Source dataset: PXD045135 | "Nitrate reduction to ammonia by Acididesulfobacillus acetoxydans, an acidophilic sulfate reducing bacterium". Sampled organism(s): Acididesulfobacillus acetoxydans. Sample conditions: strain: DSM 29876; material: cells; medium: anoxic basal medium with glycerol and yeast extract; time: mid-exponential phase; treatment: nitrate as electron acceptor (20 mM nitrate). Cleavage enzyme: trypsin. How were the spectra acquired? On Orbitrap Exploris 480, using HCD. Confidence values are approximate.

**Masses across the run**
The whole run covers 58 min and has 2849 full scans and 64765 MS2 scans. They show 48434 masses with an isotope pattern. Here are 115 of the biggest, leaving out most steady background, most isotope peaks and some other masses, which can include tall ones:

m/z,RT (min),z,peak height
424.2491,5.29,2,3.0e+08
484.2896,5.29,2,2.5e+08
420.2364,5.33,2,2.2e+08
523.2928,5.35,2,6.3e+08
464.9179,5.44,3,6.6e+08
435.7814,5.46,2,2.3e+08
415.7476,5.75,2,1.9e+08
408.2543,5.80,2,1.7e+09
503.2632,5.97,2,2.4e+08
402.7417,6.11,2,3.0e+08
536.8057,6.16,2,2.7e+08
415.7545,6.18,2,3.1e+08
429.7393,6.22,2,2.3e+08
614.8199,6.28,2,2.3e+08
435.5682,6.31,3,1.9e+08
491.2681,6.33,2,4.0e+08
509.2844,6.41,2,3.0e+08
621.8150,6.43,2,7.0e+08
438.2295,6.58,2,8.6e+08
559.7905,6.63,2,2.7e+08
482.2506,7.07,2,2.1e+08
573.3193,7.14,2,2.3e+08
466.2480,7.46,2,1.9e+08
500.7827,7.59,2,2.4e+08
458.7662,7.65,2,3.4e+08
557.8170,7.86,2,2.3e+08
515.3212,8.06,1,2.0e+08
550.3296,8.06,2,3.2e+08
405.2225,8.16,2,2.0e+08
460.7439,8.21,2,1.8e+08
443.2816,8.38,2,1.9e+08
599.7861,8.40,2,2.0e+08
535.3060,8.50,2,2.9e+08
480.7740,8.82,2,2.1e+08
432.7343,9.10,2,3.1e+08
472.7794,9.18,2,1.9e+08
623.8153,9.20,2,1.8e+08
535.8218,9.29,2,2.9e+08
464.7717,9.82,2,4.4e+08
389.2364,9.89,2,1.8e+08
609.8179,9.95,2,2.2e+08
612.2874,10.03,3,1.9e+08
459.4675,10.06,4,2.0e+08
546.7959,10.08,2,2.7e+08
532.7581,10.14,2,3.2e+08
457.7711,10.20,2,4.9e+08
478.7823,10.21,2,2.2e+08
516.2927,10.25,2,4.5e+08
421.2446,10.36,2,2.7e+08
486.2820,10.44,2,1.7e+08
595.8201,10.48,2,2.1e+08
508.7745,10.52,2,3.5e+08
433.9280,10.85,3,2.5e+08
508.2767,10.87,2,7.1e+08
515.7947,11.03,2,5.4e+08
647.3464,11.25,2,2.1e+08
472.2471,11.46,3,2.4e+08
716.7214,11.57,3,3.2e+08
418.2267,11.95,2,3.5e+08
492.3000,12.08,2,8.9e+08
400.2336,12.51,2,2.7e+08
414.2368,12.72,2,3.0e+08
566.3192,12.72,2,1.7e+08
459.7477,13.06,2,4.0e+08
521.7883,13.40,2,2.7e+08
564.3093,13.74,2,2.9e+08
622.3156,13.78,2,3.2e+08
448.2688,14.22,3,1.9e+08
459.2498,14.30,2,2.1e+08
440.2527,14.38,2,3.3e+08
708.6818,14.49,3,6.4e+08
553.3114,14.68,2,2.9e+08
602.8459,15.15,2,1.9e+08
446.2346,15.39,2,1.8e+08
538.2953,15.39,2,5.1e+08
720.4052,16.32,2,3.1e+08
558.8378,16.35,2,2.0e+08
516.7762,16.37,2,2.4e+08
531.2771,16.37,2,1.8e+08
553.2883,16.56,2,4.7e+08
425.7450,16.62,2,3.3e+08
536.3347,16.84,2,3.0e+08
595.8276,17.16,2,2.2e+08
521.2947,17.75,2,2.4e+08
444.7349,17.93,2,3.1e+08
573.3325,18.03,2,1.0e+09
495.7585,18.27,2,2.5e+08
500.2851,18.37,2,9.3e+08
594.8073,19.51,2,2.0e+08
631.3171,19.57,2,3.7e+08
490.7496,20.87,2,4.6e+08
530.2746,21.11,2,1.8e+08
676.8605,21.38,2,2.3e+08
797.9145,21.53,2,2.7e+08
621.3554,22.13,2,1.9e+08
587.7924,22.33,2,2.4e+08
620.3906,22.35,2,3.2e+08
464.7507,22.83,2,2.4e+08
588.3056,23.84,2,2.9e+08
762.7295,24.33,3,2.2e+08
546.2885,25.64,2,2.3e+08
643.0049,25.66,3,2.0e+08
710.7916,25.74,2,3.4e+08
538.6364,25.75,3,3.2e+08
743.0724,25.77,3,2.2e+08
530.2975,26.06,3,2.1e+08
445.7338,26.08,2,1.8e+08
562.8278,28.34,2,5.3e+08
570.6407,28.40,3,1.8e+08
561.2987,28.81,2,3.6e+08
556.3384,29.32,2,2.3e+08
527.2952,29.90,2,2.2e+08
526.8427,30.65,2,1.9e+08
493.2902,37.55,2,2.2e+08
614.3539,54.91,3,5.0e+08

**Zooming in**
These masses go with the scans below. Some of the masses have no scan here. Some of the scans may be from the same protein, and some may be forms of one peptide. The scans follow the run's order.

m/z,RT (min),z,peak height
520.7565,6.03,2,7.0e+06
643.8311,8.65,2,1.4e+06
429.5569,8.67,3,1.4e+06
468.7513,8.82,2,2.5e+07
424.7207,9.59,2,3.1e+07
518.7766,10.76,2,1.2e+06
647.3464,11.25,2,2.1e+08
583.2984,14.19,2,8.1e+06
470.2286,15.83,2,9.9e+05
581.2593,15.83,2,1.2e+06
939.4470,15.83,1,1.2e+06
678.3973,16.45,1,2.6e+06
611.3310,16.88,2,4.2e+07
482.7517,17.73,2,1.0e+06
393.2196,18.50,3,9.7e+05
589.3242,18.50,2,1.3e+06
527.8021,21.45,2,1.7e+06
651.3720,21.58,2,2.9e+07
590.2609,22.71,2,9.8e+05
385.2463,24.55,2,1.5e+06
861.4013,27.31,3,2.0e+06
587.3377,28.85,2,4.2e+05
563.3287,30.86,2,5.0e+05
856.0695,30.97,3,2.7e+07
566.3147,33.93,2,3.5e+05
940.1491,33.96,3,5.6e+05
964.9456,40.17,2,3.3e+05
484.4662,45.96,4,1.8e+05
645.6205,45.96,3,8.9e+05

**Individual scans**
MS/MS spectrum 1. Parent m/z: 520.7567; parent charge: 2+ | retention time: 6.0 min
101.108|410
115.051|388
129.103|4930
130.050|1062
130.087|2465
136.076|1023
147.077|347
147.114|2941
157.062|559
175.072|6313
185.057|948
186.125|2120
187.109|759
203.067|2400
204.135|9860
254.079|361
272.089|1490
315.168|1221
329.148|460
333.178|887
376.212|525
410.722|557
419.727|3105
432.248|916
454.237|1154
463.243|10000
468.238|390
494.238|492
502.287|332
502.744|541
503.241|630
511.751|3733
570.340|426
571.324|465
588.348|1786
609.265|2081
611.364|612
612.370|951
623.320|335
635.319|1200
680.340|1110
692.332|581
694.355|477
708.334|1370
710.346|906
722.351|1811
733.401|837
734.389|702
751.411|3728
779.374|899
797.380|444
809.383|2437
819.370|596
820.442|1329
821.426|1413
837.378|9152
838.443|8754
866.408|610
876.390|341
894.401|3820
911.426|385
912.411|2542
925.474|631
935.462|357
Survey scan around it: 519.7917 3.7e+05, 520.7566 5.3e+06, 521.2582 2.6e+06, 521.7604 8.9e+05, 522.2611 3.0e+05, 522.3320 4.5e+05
Peak assignments: y1 (147.114) | y2 (204.135) | y3 (333.178) | y4 (432.248) | y5 (588.348) | y6 (751.411) | y6++ (376.212) | y7 (838.443) | y7++ (419.727) | y8 (925.474) | y8++ (463.243) | b2 (203.067) | b5 (609.265) | b6 (708.334) | b7 (837.378) | b8 (894.401) | y1-H2O (129.103) | y1-NH3 (130.087) | y2-H2O (186.125) | y2-NH3 (187.109) | y3-H2O (315.168) | y5-H2O (570.340) | y5-NH3 (571.324) | y6-H2O (733.401) | y6-NH3 (734.389) | y7-H2O (820.442) | y7-NH3 (821.426) | y7-H2O++ (410.722) | y8-H2O++ (454.237) | b2-H2O (185.057) | b3-H2O (272.089) | b7-H2O (819.370) | b8-H2O (876.390) | a2 (175.072) | a6 (680.340) | a7 (809.383) | a8 (866.408) | precursor-H2O++ (511.751) | SSYR internal (494.238) | imm K (101.108) | imm Y (136.076)
First choice: DSSYRVEGK
Probability correct: 99%
Other candidates: nothing close

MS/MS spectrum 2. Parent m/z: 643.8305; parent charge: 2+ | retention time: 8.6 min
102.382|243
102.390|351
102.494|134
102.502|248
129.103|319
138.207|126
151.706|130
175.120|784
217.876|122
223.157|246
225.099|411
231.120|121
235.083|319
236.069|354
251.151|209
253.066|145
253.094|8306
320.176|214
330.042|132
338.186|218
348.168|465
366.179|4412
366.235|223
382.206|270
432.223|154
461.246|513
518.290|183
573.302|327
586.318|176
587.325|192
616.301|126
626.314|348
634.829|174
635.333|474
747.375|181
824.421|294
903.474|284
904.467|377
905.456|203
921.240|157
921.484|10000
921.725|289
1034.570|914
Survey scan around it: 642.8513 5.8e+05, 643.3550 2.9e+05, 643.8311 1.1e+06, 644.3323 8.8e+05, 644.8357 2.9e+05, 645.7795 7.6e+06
Peak assignments: y1 (175.120) | y4 (432.223) | y8 (921.484) | y8++ (461.246) | y9 (1034.570) | y10++ (586.318) | b2 (253.094) | b3 (366.179) | y8-H2O (903.474) | b2-H2O (235.083) | b3-H2O (348.168) | a2 (225.099) | a3 (338.186) | precursor-H2O++ (634.829) | HI-CO internal (223.157) | HI internal (251.151)
First choice: DHIPTYKAADR
Probability correct: 99%
Other candidates: nothing close

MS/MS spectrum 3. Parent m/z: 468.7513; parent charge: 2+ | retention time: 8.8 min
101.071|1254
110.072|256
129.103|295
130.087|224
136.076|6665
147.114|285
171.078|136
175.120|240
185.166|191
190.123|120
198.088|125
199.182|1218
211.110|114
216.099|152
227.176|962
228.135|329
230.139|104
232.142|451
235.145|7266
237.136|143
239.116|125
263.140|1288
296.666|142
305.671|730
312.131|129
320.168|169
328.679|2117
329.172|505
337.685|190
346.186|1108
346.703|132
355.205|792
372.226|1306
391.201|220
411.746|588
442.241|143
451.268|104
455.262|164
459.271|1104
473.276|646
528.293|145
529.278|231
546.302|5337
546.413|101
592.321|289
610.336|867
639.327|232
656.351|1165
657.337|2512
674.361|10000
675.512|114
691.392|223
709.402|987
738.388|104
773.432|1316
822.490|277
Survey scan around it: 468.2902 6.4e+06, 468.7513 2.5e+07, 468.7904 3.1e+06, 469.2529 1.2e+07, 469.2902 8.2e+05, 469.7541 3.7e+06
Peak assignments: y1 (175.120) | y2 (232.142) | y3 (346.186) | y4 (459.271) | y4++ (230.139) | y5 (546.302) | y6 (674.361) | y6++ (337.685) | y7 (773.432) | b2 (263.140) | b3 (391.201) | y4-NH3 (442.241) | y5-H2O (528.293) | y5-NH3 (529.278) | y6-H2O (656.351) | y6-NH3 (657.337) | y6-H2O++ (328.679) | y6-NH3++ (329.172) | a2 (235.145) | QS-H2O internal (198.088) | QS internal (216.099) | VQ internal (228.135) | imm Q (101.071) | imm Y (136.076)
First choice: YVQSLNGR
Probability correct: 99%
Other candidates: nothing close
Another precursor seems to contribute: ILVHTPGAK, charge 2, m/z 468.29; its peaks: y1 (147.114) | b2 (227.176) | y4 (372.226) | y5 (473.276) | y6 (610.336) | y7 (709.402) | y8 (822.490)

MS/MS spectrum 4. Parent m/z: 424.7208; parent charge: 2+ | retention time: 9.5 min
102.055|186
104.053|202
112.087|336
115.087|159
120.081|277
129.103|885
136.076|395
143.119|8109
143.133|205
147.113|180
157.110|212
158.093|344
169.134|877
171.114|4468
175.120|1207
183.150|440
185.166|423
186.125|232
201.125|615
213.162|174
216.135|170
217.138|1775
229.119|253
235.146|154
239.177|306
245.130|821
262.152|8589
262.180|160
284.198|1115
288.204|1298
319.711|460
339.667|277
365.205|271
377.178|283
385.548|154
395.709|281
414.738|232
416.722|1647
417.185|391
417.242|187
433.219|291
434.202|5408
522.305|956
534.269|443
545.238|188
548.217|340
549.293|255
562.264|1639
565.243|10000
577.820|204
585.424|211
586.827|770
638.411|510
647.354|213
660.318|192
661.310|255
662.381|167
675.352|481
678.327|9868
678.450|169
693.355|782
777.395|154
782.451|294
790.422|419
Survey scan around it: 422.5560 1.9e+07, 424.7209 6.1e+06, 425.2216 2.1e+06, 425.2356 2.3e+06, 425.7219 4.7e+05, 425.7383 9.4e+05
Peak assignments: y1 (175.120) | y2 (262.152) | y3 (377.178) | y4 (434.202) | y5 (565.243) | y6 (678.327) | y6++ (339.667) | y7 (777.395) | b2 (171.114) | b3 (284.198) | y1-H2O (157.110) | y1-NH3 (158.093) | y5-NH3 (548.217) | y6-H2O (660.318) | a2 (143.119) | VI-CO internal (185.166) | VI internal (213.162) | IMGD internal (417.185) | imm M (104.053) | imm R-NH3 (112.087)
First choice: AVIMGDSR
Probability correct: 99%
Other candidates: nothing close

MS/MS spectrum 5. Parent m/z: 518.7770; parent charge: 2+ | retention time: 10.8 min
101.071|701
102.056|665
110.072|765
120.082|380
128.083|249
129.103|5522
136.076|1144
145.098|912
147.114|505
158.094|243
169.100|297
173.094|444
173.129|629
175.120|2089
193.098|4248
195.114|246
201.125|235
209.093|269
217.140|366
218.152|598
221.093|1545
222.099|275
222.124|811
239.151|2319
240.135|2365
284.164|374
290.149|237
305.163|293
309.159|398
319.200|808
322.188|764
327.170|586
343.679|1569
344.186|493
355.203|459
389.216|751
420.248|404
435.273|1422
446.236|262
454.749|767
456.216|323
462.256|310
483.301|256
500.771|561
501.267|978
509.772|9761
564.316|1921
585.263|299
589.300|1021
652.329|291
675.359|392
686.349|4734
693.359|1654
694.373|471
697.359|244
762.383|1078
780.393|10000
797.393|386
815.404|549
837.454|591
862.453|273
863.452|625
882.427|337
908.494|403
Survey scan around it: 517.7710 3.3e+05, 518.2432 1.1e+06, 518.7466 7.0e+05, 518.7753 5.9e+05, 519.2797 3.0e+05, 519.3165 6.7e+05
Peak assignments: y1 (175.120) | y2 (322.188) | y3 (435.273) | y4 (564.316) | y5 (693.359) | y6 (780.393) | y7 (908.494) | y7++ (454.749) | y1-NH3 (158.094) | y2-NH3 (305.163) | y6-H2O (762.383) | y7-NH3++ (446.236) | b2-H2O (239.151) | b2-NH3 (240.135) | b3-NH3 (327.170) | b4-NH3 (456.216) | b6-H2O (697.359) | a1 (101.071) | precursor-H2O++ (509.772) | imm E (102.056) | imm F (120.082)
First choice: QKSEELFR
Probability correct: 99%
Other candidates: nothing close

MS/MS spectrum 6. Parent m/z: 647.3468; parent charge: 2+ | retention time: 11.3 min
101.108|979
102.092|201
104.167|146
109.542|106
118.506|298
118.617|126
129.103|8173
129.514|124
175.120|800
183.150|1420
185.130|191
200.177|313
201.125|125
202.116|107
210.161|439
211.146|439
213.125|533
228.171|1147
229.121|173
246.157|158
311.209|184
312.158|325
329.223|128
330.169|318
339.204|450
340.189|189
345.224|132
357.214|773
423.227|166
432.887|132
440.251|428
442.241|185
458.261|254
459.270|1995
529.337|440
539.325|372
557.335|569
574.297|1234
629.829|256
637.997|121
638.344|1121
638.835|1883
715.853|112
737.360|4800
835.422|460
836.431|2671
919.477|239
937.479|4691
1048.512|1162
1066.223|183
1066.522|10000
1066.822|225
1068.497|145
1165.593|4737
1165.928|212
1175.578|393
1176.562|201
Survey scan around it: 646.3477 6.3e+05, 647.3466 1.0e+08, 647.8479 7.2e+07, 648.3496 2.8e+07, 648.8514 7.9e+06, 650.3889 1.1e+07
Peak assignments: y1 (175.120) | y2 (246.157) | y3 (345.224) | y4 (459.270) | y5 (574.297) | y6 (737.360) | y7 (836.431) | y8 (937.479) | y9 (1066.522) | y10 (1165.593) | b2 (228.171) | b3 (357.214) | b4 (458.261) | b5 (557.335) | b7 (835.422) | y4-NH3 (442.241) | y8-H2O (919.477) | b2-H2O (210.161) | b2-NH3 (211.146) | b3-H2O (339.204) | b3-NH3 (340.189) | b4-H2O (440.251) | b5-H2O (539.325) | a1 (101.108) | a2 (200.177) | a3 (329.223) | a5 (529.337) | precursor-H2O++ (638.344) | precursor-NH3++ (638.835) | TV internal (201.125) | VE internal (229.121) | VET-H2O internal (312.158) | VET internal (330.169)
First choice: KVETVYDNVAR
Probability correct: 99%
Other candidates: nothing close

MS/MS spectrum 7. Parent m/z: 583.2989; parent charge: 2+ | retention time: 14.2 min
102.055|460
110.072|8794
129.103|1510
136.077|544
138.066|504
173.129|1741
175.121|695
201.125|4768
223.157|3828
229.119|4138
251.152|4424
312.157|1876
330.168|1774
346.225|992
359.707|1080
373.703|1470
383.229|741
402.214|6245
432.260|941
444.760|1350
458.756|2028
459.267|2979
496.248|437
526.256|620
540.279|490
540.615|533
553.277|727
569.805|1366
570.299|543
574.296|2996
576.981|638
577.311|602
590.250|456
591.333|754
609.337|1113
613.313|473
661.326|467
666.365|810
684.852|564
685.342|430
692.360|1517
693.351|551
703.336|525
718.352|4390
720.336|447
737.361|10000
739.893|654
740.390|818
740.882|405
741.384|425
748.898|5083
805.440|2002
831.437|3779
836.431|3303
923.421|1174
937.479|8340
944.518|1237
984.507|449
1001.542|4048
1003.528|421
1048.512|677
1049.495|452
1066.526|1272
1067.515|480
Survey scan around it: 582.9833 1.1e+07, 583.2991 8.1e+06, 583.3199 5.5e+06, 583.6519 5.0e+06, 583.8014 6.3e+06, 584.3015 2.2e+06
Against scan 6, the neutral mass is about 128.10 Da lighter. Recurring here: that scan's y1, y4, y5, y6, y7, y8 and y9. Moved by the same mass: that scan's b3 to 229.119 (b2 here), b4 to 330.168 (b3 here).
Peak assignments: y1 (175.121) | y4 (459.267) | y5 (574.296) | y6 (737.361) | y7 (836.431) | y8 (937.479) | y9 (1066.526) | b2 (229.119) | b3 (330.168) | y6-NH3 (720.336) | y9-H2O (1048.512) | y9-NH3 (1049.495) | b3-H2O (312.157) | a2 (201.125) | imm E (102.055) | imm Y (136.077)
First choice: VETVYDNVAR
Probability correct: 99%
Other candidates: nothing close
Another precursor seems to contribute: HLLGTSHGLLGNDREK, charge 3, m/z 582.98; its peaks: b2 (251.152) | y3 (432.260) | b6 (609.337) | y5 (661.326) | y6 (718.352) | y7 (831.437) | y8 (944.518) | y9 (1001.542)

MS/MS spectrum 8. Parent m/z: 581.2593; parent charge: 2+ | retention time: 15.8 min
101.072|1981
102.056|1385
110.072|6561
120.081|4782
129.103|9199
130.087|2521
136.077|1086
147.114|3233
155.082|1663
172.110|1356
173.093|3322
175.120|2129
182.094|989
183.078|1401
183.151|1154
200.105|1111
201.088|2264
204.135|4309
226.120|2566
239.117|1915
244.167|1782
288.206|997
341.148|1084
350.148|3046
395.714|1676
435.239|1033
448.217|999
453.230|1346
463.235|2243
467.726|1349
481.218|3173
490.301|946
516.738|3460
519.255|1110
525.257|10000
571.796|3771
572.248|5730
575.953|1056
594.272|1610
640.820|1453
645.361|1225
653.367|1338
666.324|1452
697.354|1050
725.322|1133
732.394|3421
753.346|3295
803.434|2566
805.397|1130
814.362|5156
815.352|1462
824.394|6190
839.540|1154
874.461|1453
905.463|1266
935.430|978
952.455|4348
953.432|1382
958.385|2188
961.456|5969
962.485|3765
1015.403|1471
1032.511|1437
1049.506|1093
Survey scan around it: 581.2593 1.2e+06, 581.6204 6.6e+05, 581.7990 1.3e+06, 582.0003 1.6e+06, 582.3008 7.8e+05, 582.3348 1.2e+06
Peak assignments: y1 (147.114) | y2 (204.135) | y8 (814.362) | y9++ (481.218) | y10++ (516.738) | b2 (201.088) | b9 (958.385) | b10 (1015.403) | y1-H2O (129.103) | y1-NH3 (130.087) | b2-H2O (183.078) | a1 (102.056) | a2 (173.093) | precursor-H2O++ (572.248) | imm F (120.081)
First choice: EAFGSDSLEGK with a sodium ion in place of a proton (+21.982 Da) (unlocalised)
Probability correct: 90%
Other candidates: nothing close

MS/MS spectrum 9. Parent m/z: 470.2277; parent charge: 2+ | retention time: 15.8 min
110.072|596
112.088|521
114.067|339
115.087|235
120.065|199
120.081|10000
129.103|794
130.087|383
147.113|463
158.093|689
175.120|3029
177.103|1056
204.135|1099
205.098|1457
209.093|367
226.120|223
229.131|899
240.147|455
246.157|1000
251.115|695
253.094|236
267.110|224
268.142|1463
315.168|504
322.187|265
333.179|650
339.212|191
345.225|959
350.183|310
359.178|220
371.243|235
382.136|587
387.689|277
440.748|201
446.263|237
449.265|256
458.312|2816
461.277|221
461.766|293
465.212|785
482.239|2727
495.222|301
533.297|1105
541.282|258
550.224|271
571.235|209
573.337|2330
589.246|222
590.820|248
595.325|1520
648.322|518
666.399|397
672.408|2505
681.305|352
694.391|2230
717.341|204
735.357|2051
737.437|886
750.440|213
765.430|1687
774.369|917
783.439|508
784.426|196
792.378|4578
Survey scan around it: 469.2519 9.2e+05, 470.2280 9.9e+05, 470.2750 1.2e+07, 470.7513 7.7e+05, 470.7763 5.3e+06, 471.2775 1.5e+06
Peak assignments: y1 (147.113) | y2 (204.135) | y3 (333.179) | y4 (446.263) | y5 (533.297) | y6 (648.322) | y7 (735.357) | y8 (792.378) | b2 (205.098) | y1-H2O (129.103) | y1-NH3 (130.087) | y3-H2O (315.168) | y7-H2O (717.341) | y7-H2O++ (359.178) | y8-H2O (774.369) | y8-H2O++ (387.689) | a2 (177.103) | imm F (120.081)
First choice: FGSDSLEGK
Probability correct: 99%
Other candidates: nothing close

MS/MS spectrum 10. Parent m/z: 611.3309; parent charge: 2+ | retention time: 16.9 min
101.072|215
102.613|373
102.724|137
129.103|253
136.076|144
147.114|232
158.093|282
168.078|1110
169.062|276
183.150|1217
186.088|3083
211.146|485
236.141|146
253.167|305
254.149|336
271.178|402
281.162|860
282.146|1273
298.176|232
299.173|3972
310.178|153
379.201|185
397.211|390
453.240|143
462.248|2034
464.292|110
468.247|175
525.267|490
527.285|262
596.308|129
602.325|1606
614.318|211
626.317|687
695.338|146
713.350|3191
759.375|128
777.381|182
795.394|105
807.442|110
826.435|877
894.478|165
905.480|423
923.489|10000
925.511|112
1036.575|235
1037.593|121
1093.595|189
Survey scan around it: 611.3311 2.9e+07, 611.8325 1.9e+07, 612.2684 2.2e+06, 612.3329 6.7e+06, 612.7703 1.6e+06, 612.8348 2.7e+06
Peak assignments: y1 (147.114) | y2 (310.178) | y3 (397.211) | y4 (468.247) | y5 (525.267) | y6 (626.317) | y7 (713.350) | y8 (826.435) | y9 (923.489) | y9++ (462.248) | y10 (1036.575) | y11 (1093.595) | b2 (186.088) | b3 (299.173) | y1-H2O (129.103) | y7-H2O (695.338) | y9-H2O (905.480) | y9-H2O++ (453.240) | b2-H2O (168.078) | b2-NH3 (169.062) | b3-H2O (281.162) | b3-NH3 (282.146) | b4-NH3 (379.201) | b9-H2O (807.442) | b10-H2O (894.478) | a1 (101.072) | a2 (158.093) | a3 (271.178) | precursor-H2O++ (602.325) | IP-CO internal (183.150) | IP internal (211.146) | PIS internal (298.176) | PISTGA internal (527.285) | imm Y (136.076)
First choice: QGIPISTGASYK
Probability correct: 99%
Other candidates: nothing close

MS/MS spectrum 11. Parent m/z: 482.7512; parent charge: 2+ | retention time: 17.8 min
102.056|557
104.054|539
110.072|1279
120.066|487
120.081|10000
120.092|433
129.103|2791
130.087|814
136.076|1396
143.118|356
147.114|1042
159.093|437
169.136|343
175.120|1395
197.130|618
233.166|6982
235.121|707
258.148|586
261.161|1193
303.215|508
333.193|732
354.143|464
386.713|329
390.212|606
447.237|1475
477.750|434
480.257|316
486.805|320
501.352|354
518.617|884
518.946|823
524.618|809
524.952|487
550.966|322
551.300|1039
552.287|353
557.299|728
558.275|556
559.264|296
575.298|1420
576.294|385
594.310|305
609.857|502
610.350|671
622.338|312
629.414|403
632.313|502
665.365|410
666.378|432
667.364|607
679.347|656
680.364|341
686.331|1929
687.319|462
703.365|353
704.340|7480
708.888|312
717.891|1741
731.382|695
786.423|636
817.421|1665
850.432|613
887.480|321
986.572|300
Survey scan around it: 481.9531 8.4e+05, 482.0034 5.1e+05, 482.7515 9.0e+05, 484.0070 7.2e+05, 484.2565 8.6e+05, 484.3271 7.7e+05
Peak assignments: y1 (147.114) | y2 (333.193) | y3 (390.212) | y4 (447.237) | y5 (575.298) | y6 (704.340) | y7 (817.421) | b2 (261.161) | b6 (632.313) | y1-H2O (129.103) | y1-NH3 (130.087) | y5-NH3 (558.275) | y6-H2O (686.331) | y6-NH3 (687.319) | a2 (233.166) | imm E (102.056) | imm F (120.081) | imm W (159.093)
First choice: FIEQGGWK
Probability correct: 99%
Other candidates: nothing close

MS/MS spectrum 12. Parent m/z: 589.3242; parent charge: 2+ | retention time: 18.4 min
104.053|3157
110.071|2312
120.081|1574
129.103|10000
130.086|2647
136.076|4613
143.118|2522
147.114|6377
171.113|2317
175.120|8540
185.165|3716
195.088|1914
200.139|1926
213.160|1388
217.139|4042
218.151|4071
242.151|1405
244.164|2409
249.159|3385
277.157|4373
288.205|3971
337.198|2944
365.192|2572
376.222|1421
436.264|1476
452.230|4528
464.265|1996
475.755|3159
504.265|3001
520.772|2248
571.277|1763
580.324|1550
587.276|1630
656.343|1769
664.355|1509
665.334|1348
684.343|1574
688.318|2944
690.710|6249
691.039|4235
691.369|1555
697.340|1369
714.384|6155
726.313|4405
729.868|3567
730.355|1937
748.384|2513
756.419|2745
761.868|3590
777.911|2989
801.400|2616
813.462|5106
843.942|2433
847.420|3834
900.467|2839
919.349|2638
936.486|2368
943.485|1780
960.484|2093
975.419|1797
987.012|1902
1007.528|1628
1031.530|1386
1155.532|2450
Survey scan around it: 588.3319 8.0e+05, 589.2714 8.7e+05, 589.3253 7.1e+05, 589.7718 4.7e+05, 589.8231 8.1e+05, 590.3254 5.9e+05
Peak assignments: y1 (147.114) | y2 (218.151) | y6 (714.384) | y7 (813.462) | y8++ (475.755) | y9 (1007.528) | y9++ (504.265) | b2 (171.113) | b4 (365.192) | b5 (464.265) | b7 (684.343) | b8 (847.420) | b9 (960.484) | b10 (1031.530) | y1-H2O (129.103) | y1-NH3 (130.086) | a2 (143.118) | a3 (200.139) | a4 (337.198) | a5 (436.264) | precursor-H2O++ (580.324) | imm H (110.071) | imm Y (136.076)
First choice: GLGHVGYYLAK
Probability correct: 99%
Other candidates: nothing close

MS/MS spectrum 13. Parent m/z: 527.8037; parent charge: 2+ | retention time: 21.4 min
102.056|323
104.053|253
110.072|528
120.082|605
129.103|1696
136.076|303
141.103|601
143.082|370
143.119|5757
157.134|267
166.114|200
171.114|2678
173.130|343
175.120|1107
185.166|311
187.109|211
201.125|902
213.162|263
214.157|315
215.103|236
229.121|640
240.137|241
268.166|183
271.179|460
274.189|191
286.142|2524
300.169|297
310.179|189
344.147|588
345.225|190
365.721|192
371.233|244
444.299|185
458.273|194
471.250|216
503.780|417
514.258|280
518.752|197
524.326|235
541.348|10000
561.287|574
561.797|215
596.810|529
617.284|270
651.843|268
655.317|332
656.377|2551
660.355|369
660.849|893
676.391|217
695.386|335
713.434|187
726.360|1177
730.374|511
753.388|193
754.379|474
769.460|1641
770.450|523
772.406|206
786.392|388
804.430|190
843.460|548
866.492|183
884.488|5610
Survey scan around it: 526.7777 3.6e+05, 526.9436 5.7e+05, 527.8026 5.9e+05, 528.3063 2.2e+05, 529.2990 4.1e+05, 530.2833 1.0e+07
Peak assignments: y1 (175.120) | y2 (274.189) | y3 (345.225) | y4 (444.299) | y5 (541.348) | y5++ (271.179) | y6 (656.377) | y7 (769.460) | y8 (884.488) | b2 (171.114) | b3 (286.142) | b5 (514.258) | y5-NH3 (524.326) | a2 (143.119) | VD-CO internal (187.109) | DL-CO internal (201.125) | VD internal (215.103) | DL internal (229.121) | PVA internal (268.166) | DLD internal (344.147)
First choice: AVDLDPVAVR
Probability correct: 99%
Other candidates: nothing close

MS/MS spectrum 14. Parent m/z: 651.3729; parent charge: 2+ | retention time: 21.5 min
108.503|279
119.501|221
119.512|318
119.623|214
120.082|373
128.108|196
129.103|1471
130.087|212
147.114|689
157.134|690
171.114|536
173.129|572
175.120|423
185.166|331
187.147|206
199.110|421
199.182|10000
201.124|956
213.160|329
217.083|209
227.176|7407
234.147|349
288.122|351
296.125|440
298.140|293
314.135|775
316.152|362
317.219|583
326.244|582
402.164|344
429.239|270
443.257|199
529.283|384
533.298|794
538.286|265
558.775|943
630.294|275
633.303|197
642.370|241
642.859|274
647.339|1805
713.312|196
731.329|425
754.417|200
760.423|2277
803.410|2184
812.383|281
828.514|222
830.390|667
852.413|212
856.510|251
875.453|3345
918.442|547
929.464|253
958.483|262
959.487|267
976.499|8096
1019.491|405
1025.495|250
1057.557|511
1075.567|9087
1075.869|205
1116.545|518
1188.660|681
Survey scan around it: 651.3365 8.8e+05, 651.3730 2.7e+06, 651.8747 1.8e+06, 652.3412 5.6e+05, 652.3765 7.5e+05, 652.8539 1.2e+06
Peak assignments: y1 (147.114) | y3 (317.219) | y5 (533.298) | y6 (647.339) | y7 (760.423) | y8 (875.453) | y9 (976.499) | y10 (1075.567) | y10++ (538.286) | y11 (1188.660) | b2 (227.176) | b3 (326.244) | y1-H2O (129.103) | y1-NH3 (130.087) | y4-NH3 (429.239) | y9-H2O (958.483) | y10-H2O (1057.557) | y10-H2O++ (529.283) | a2 (199.182) | precursor-H2O++ (642.370) | precursor-NH3++ (642.859) | AV internal (171.114) | VT-CO internal (173.129) | IV-CO internal (185.166) | VT internal (201.124) | IV internal (213.160) | TD internal (217.083) | SEA internal (288.122) | VTD-H2O internal (298.140) | VTD internal (316.152) | NSEA internal (402.164) | y9-H2O isotope (959.487)
First choice: LIVTDINSEAVK
Probability correct: 99%
Other candidates: nothing close
Another precursor seems to contribute: AIPTDPGMTLER, charge 2, m/z 650.83; its peaks: y1 (175.120) | y7 (803.410) | y8 (918.442) | y9 (1019.491) | y10 (1116.545)

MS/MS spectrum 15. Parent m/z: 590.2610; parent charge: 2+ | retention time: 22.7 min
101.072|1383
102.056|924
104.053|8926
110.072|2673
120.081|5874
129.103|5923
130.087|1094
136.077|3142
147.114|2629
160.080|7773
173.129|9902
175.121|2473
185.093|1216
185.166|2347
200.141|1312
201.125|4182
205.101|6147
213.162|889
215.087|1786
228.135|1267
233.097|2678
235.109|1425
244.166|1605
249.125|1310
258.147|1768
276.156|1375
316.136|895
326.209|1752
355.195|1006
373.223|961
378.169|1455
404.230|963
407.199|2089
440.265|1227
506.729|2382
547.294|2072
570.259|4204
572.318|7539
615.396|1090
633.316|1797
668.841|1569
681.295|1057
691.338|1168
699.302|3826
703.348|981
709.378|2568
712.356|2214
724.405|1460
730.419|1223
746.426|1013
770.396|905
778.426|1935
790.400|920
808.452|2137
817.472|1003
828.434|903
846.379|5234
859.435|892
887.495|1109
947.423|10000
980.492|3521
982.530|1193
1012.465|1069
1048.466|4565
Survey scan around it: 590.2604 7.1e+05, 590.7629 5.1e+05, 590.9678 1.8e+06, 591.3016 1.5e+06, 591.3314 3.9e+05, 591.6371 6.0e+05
Peak assignments: y1 (147.114) | y2 (276.156) | y3 (407.199) | y4 (570.259) | y5 (699.302) | y6 (846.379) | y7 (947.423) | y8 (1048.466) | b2 (233.097) | y1-H2O (129.103) | y1-NH3 (130.087) | y2-H2O (258.147) | y5-H2O (681.295) | b2-H2O (215.087) | b3-H2O (316.136) | a2 (205.101) | TF internal (249.125) | TFE internal (378.169) | imm E (102.056) | imm M (104.053) | imm F (120.081) | imm Y (136.077)
First choice: MTTFEYMEK
Probability correct: 99%
Other candidates: nothing close
Another precursor seems to contribute: TVFSAGDLGDVHPNSVR, charge 3, m/z 590.97; its peaks: y1 (175.121) | b2 (201.125) | y5 (572.318) | y6 (709.378) | y7 (808.452) | y9 (980.492)

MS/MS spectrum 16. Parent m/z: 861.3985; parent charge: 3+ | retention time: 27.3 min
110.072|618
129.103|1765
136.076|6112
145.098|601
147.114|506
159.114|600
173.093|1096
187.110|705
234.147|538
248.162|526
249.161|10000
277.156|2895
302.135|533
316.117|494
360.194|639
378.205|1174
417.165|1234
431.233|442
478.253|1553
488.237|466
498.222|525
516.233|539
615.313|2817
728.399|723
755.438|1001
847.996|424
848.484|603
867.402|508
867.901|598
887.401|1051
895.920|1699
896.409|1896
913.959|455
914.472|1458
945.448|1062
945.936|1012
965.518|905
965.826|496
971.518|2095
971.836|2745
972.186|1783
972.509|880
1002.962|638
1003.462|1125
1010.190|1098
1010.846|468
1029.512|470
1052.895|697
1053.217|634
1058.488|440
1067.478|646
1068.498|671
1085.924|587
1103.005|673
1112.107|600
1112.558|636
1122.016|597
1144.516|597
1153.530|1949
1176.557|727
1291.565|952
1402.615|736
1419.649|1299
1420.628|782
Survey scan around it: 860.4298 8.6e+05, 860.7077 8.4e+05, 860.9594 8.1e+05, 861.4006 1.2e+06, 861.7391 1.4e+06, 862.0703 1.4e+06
Peak assignments: y1 (147.114) | y2 (248.162) | y4 (478.253) | y5 (615.313) | y6 (728.399) | y7 (914.472) | y8 (1029.512) | y9 (1176.557) | y10 (1291.565) | y11 (1419.649) | y14++ (867.402) | y15++ (895.920) | y16++ (945.448) | y17++ (1002.962) | y18++ (1067.478) | y19++ (1103.005) | y20++ (1153.530) | b2 (277.156) | b3 (378.205) | y1-H2O (129.103) | y11-NH3 (1402.615) | y15-NH3++ (887.401) | y18-H2O++ (1058.488) | y20-H2O++ (1144.516) | b3-H2O (360.194) | b4-H2O (431.233) | a2 (249.161) | TA-CO internal (145.098) | TA internal (173.093) | TAE internal (302.135) | AED internal (316.117) | TAED internal (417.165) | imm H (110.072) | imm Y (136.076) | y14++ isotope (867.901) | y17++ isotope (1003.462)
First choice: YITAEDVGTNVQDM[+15.9949]DWIHTETK
Probability correct: 99%
Other candidates: nothing close

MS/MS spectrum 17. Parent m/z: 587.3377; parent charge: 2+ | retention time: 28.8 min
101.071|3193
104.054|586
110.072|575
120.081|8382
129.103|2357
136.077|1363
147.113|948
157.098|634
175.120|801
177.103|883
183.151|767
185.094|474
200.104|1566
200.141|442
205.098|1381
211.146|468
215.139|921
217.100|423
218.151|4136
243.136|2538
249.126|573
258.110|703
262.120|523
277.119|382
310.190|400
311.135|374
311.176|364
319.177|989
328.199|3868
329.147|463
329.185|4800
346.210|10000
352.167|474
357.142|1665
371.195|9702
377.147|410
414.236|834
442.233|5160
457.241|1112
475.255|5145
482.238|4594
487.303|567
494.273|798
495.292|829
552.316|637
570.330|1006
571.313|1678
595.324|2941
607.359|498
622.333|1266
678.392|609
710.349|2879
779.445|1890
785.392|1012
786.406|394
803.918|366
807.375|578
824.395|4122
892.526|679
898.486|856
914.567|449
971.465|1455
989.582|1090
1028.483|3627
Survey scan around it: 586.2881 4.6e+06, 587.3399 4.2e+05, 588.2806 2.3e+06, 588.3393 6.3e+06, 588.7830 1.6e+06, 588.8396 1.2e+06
Peak assignments: y1 (175.120) | y4 (494.273) | y5 (607.359) | y6 (678.392) | y7 (779.445) | y8 (892.526) | y9 (989.582) | y9++ (495.292) | b2 (185.094) | a2 (157.098) | imm Y (136.077)
First choice: PSPLTALGVYR
Probability correct: 90%
Other candidates: nothing close

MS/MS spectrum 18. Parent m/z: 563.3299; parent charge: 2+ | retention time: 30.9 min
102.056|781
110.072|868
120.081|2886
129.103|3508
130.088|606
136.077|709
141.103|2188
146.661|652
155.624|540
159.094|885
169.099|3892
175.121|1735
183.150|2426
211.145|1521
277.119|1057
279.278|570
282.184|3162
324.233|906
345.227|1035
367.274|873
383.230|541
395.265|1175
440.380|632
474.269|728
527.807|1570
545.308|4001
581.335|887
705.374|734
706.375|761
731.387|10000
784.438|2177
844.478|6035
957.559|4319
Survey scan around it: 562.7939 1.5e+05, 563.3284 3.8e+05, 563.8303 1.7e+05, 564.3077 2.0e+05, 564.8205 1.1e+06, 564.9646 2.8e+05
Peak assignments: y1 (175.121) | y3 (345.227) | y4 (474.269) | y5 (545.308) | y6 (731.387) | y7 (844.478) | y8 (957.559) | y9++ (527.807) | b2 (169.099) | b3 (282.184) | b4 (395.265) | a2 (141.103) | a4 (367.274) | PL-CO internal (183.150) | PL internal (211.145) | PLL internal (324.233) | imm E (102.056) | imm W (159.094)
First choice: APLLWAEGIR
Probability correct: 99%
Other candidates: nothing close

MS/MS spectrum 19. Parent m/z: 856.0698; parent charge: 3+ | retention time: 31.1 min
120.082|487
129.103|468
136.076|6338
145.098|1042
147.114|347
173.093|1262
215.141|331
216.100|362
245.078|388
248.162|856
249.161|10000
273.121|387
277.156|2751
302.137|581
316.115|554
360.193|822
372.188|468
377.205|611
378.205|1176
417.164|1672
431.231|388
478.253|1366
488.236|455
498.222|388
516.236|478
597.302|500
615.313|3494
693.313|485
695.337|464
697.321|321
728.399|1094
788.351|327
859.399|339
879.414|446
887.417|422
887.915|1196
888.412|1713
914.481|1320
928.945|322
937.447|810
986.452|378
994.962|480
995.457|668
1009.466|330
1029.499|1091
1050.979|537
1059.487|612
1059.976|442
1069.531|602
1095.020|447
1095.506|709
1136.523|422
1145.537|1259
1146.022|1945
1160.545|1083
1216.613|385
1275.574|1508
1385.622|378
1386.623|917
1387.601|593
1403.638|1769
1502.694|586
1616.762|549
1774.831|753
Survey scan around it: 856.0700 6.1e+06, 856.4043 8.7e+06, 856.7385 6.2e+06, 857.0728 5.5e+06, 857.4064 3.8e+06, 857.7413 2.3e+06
Against scan 16, the neutral mass is about 15.99 Da lighter. Shared peaks include that scan's b3, y1, y2, y4, y5, y6, y7 and y8. Moved by the same mass, divided by the ion's charge: scan 16's y10 to 1275.574, y11 to 1403.638, y14++ to 859.399, y15++ to 887.915, y16++ to 937.447.
Peak assignments: y1 (147.114) | y2 (248.162) | y3 (377.205) | y4 (478.253) | y5 (615.313) | y6 (728.399) | y7 (914.481) | y8 (1029.499) | y9 (1160.545) | y10 (1275.574) | y11 (1403.638) | y12 (1502.694) | y13 (1616.762) | y14++ (859.399) | y15 (1774.831) | y15++ (887.915) | y16++ (937.447) | y17++ (994.962) | y18++ (1059.487) | y20++ (1145.537) | b2 (277.156) | b3 (378.205) | b6 (693.313) | b19++ (1095.506) | y1-H2O (129.103) | y5-H2O (597.302) | y11-H2O (1385.622) | y11-NH3 (1386.623) | y16-NH3++ (928.945) | y17-NH3++ (986.452) | y18-NH3++ (1050.979) | y20-H2O++ (1136.523) | b3-H2O (360.193) | b4-H2O (431.231) | a2 (249.161) | TA-CO internal (145.098) | TA internal (173.093) | IT internal (215.141) | TN internal (216.100) | ED internal (245.078) | GTN internal (273.121) | TAE internal (302.137) | AED internal (316.115) | VGTN internal (372.188) | TAED internal (417.164) | imm Y (136.076) | y15++ isotope (888.412) | y17++ isotope (995.457)
First choice: YITAEDVGTNVQDMDWIHTETK
Probability correct: 99%
Other candidates: nothing close

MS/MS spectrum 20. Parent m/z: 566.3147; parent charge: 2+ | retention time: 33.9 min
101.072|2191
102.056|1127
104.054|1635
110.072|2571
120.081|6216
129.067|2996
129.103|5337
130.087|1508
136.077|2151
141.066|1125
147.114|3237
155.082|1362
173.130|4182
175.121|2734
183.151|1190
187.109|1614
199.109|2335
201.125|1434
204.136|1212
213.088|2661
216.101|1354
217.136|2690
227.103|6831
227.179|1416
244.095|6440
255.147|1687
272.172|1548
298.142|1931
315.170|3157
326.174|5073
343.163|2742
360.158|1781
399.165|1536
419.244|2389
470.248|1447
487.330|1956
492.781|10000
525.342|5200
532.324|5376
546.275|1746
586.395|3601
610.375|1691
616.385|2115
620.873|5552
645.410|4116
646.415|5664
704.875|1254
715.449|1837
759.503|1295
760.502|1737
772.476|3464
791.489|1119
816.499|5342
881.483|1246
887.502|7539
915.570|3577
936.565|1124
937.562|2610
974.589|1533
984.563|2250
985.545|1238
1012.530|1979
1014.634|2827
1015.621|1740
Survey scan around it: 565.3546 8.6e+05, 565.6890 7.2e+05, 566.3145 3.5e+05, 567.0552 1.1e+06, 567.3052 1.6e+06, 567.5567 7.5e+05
Peak assignments: y1 (147.114) | y4 (487.330) | y5 (586.395) | y6 (772.476) | y7 (887.502) | y8 (984.563) | y8++ (492.781) | b3 (360.158) | y1-H2O (129.103) | y1-NH3 (130.087) | a2 (217.136) | imm Q (101.072) | imm F (120.081)
First choice: FPDWVIQVK
Probability correct: 99%
Other candidates: nothing close
Another precursor seems to contribute: AGDVIPEVVTVLAEKR, charge 3, m/z 566.00; its peaks: b2 (129.067) | y1 (175.121) | b3 (244.095) | b4 (343.163) | y5 (616.385) | y6 (715.449) | y7 (816.499) | y8 (915.570) | y9 (1014.634)

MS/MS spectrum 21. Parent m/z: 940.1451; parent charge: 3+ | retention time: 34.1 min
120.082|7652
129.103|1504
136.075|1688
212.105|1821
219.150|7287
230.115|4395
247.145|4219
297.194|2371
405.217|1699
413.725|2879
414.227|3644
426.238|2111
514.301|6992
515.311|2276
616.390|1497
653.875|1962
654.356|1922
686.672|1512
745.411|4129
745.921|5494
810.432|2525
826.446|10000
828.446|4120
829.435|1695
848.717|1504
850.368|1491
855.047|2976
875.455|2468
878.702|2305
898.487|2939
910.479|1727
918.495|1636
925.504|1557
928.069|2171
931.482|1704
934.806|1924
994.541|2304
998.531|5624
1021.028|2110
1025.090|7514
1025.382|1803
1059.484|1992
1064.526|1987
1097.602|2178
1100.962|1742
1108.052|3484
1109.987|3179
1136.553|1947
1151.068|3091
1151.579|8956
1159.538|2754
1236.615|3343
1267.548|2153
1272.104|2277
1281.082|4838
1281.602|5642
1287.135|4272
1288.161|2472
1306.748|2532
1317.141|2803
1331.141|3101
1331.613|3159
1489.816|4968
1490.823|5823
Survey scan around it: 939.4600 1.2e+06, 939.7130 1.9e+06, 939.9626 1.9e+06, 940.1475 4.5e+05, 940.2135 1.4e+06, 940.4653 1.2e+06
Peak assignments: y7 (810.432) | y9 (994.541) | y14 (1489.816) | y14++ (745.411) | y18++ (910.479) | y23++ (1151.068) | b2 (247.145) | b4 (405.217) | y1-H2O (129.103) | a2 (219.150) | imm F (120.082) | imm Y (136.075) | y14 isotope (1490.823)
First choice: FVTGISSSYGASGDPSPLTALGVYRGMK
Probability correct: 90%
Other candidates: nothing close
Another precursor seems to contribute: AGTLTQTLMGEAEHSADRLSMDENVVTAPSQPQAAK, charge 4, m/z 939.46; its peaks: b3 (230.115) | y5 (514.301) | y8 (826.446) | y10 (998.531) | y11 (1097.602)

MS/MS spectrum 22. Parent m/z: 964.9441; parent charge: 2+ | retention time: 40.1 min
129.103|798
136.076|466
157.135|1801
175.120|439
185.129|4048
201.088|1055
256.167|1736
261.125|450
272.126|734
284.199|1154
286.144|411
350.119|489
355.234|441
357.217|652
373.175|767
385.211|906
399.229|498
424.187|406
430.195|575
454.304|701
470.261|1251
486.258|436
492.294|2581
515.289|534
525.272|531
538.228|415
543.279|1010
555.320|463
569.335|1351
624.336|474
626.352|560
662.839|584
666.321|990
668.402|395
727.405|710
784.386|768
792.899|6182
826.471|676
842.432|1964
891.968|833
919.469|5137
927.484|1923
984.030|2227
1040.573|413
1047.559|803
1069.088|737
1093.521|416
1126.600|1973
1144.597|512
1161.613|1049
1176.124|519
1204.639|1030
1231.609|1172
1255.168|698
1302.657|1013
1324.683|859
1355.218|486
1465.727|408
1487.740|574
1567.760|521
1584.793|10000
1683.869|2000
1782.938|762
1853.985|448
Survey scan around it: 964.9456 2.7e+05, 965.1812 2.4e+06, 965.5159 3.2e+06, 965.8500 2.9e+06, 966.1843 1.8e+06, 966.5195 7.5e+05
Peak assignments: y1 (175.120) | y10 (1144.597) | y11 (1231.609) | y12 (1302.657) | y13 (1465.727) | b2 (350.119) | imm Y (136.076)
First choice: MW[+31.9898]NYASEEDAILDALR
Probability correct: 35%
Other candidates: something else 65%

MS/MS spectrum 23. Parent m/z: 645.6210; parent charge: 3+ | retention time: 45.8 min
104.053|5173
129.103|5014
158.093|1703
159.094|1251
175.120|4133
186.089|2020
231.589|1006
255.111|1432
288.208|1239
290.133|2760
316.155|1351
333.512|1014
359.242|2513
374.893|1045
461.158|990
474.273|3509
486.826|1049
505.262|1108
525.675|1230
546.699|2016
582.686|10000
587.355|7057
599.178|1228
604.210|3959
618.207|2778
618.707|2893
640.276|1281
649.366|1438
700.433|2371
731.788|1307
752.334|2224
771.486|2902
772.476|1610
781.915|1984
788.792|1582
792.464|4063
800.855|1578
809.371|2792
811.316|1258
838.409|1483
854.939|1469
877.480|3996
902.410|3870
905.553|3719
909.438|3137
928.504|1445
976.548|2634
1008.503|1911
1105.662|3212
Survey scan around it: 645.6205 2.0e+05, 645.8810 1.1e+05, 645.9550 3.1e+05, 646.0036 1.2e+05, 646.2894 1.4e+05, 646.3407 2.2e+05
Peak assignments: y1 (175.120) | y2 (288.208) | y3 (359.242) | y4 (474.273) | y5 (587.355) | y6 (700.433) | y7 (771.486) | y13++ (752.334) | y14++ (809.371) | y15++ (902.410) | y1-NH3 (158.093) | y14-NH3++ (800.855) | a2 (290.133) | imm M (104.053) | imm W (159.094)
First choice: MWNYASEEDAILDALR + a potassium ion in place of a proton (+37.956 Da) (site open)
Probability correct: 90%
Other candidates: nothing close

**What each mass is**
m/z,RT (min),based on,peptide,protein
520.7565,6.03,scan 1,DSSYRVEGK,5-dehydro-4-deoxy-D-glucuronate isomerase (A0A8S0WRE0)
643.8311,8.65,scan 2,DHIPTYKAADR,Leucine dehydrogenase (A0A8S0WGR4)
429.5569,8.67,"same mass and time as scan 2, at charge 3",DHIPTYKAADR,Leucine dehydrogenase (A0A8S0WGR4)
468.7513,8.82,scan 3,YVQSLNGR,Leucine dehydrogenase (A0A8S0WGR4)
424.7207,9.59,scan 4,AVIMGDSR,Leucine dehydrogenase (A0A8S0WGR4)
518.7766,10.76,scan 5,QKSEELFR,Leucine dehydrogenase (A0A8S0WGR4)
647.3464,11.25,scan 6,KVETVYDNVAR,Leucine dehydrogenase (A0A8S0WGR4)
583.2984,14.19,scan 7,VETVYDNVAR,Leucine dehydrogenase (A0A8S0WGR4)
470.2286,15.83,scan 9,FGSDSLEGK,Leucine dehydrogenase (A0A8S0WGR4)
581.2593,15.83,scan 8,"EAFGSDSLEGK plus a sodium ion in place of a proton (+21.982 Da), site not determined",Leucine dehydrogenase (A0A8S0WGR4)
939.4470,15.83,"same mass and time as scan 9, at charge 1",FGSDSLEGK,Leucine dehydrogenase (A0A8S0WGR4)
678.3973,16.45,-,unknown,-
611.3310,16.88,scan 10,QGIPISTGASYK,PAPS reductase/FAD synthetase protein (A0A8S0Y4L5)
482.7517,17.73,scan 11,FIEQGGWK,PAPS reductase/FAD synthetase protein (A0A8S0Y4L5)
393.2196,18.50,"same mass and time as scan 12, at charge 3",GLGHVGYYLAK,Leucine dehydrogenase (A0A8S0WGR4)
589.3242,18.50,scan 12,GLGHVGYYLAK,Leucine dehydrogenase (A0A8S0WGR4)
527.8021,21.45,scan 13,AVDLDPVAVR,prmA
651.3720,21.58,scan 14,LIVTDINSEAVK,Leucine dehydrogenase (A0A8S0WGR4)
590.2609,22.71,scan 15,MTTFEYMEK,Leucine dehydrogenase (A0A8S0WGR4)
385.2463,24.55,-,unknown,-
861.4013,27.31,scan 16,YITAEDVGTNVQDM[+15.9949]DWIHTETK,Leucine dehydrogenase (A0A8S0WGR4)
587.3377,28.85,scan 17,PSPLTALGVYR,Leucine dehydrogenase (A0A8S0WGR4)
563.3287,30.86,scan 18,APLLWAEGIR,PAPS reductase/FAD synthetase protein (A0A8S0Y4L5)
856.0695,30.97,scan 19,YITAEDVGTNVQDMDWIHTETK,Leucine dehydrogenase (A0A8S0WGR4)
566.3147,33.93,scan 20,FPDWVIQVK,prmA
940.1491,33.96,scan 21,FVTGISSSYGASGDPSPLTALGVYRGMK,Leucine dehydrogenase (A0A8S0WGR4)
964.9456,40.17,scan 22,MW[+31.9898]NYASEEDAILDALR (only a guess),"Leucine dehydrogenase (A0A8S0WGR4), if the peptide is right"
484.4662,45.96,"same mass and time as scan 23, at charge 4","MWNYASEEDAILDALR plus a potassium ion in place of a proton (+37.956 Da), site not determined",Leucine dehydrogenase (A0A8S0WGR4)
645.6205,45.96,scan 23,MWNYASEEDAILDALR + a potassium ion in place of a proton (+37.956 Da) (site open),Leucine dehydrogenase (A0A8S0WGR4)

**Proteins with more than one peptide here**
- Scans 2, 3, 4, 5, 6, 7, 8, 9, 12, 14, 15, 16, 17, 19, 21 and 23: 15 peptides of Leucine dehydrogenase (DEACI_2530, A0A8S0WGR4). These scans cover residues 1-9, 45-60, 81-88, 90-97, 102-159, 164-174, 180-190, 199-210, 309-319 and 327-337 of its 355 residues. Scan 22 may belong here too.
- Scans 10, 11 and 18: 3 peptides of PAPS reductase/FAD synthetase protein (DEACI_0021, A0A8S0Y4L5). These scans cover residues 49-58, 349-356 and 663-674 of its 777 residues.
- Scans 13 and 20: 2 peptides of Ribosomal protein L11 methyltransferase (prmA, A0ABM9RBD7). These scans cover residues 91-99 and 199-208 of its 313 residues.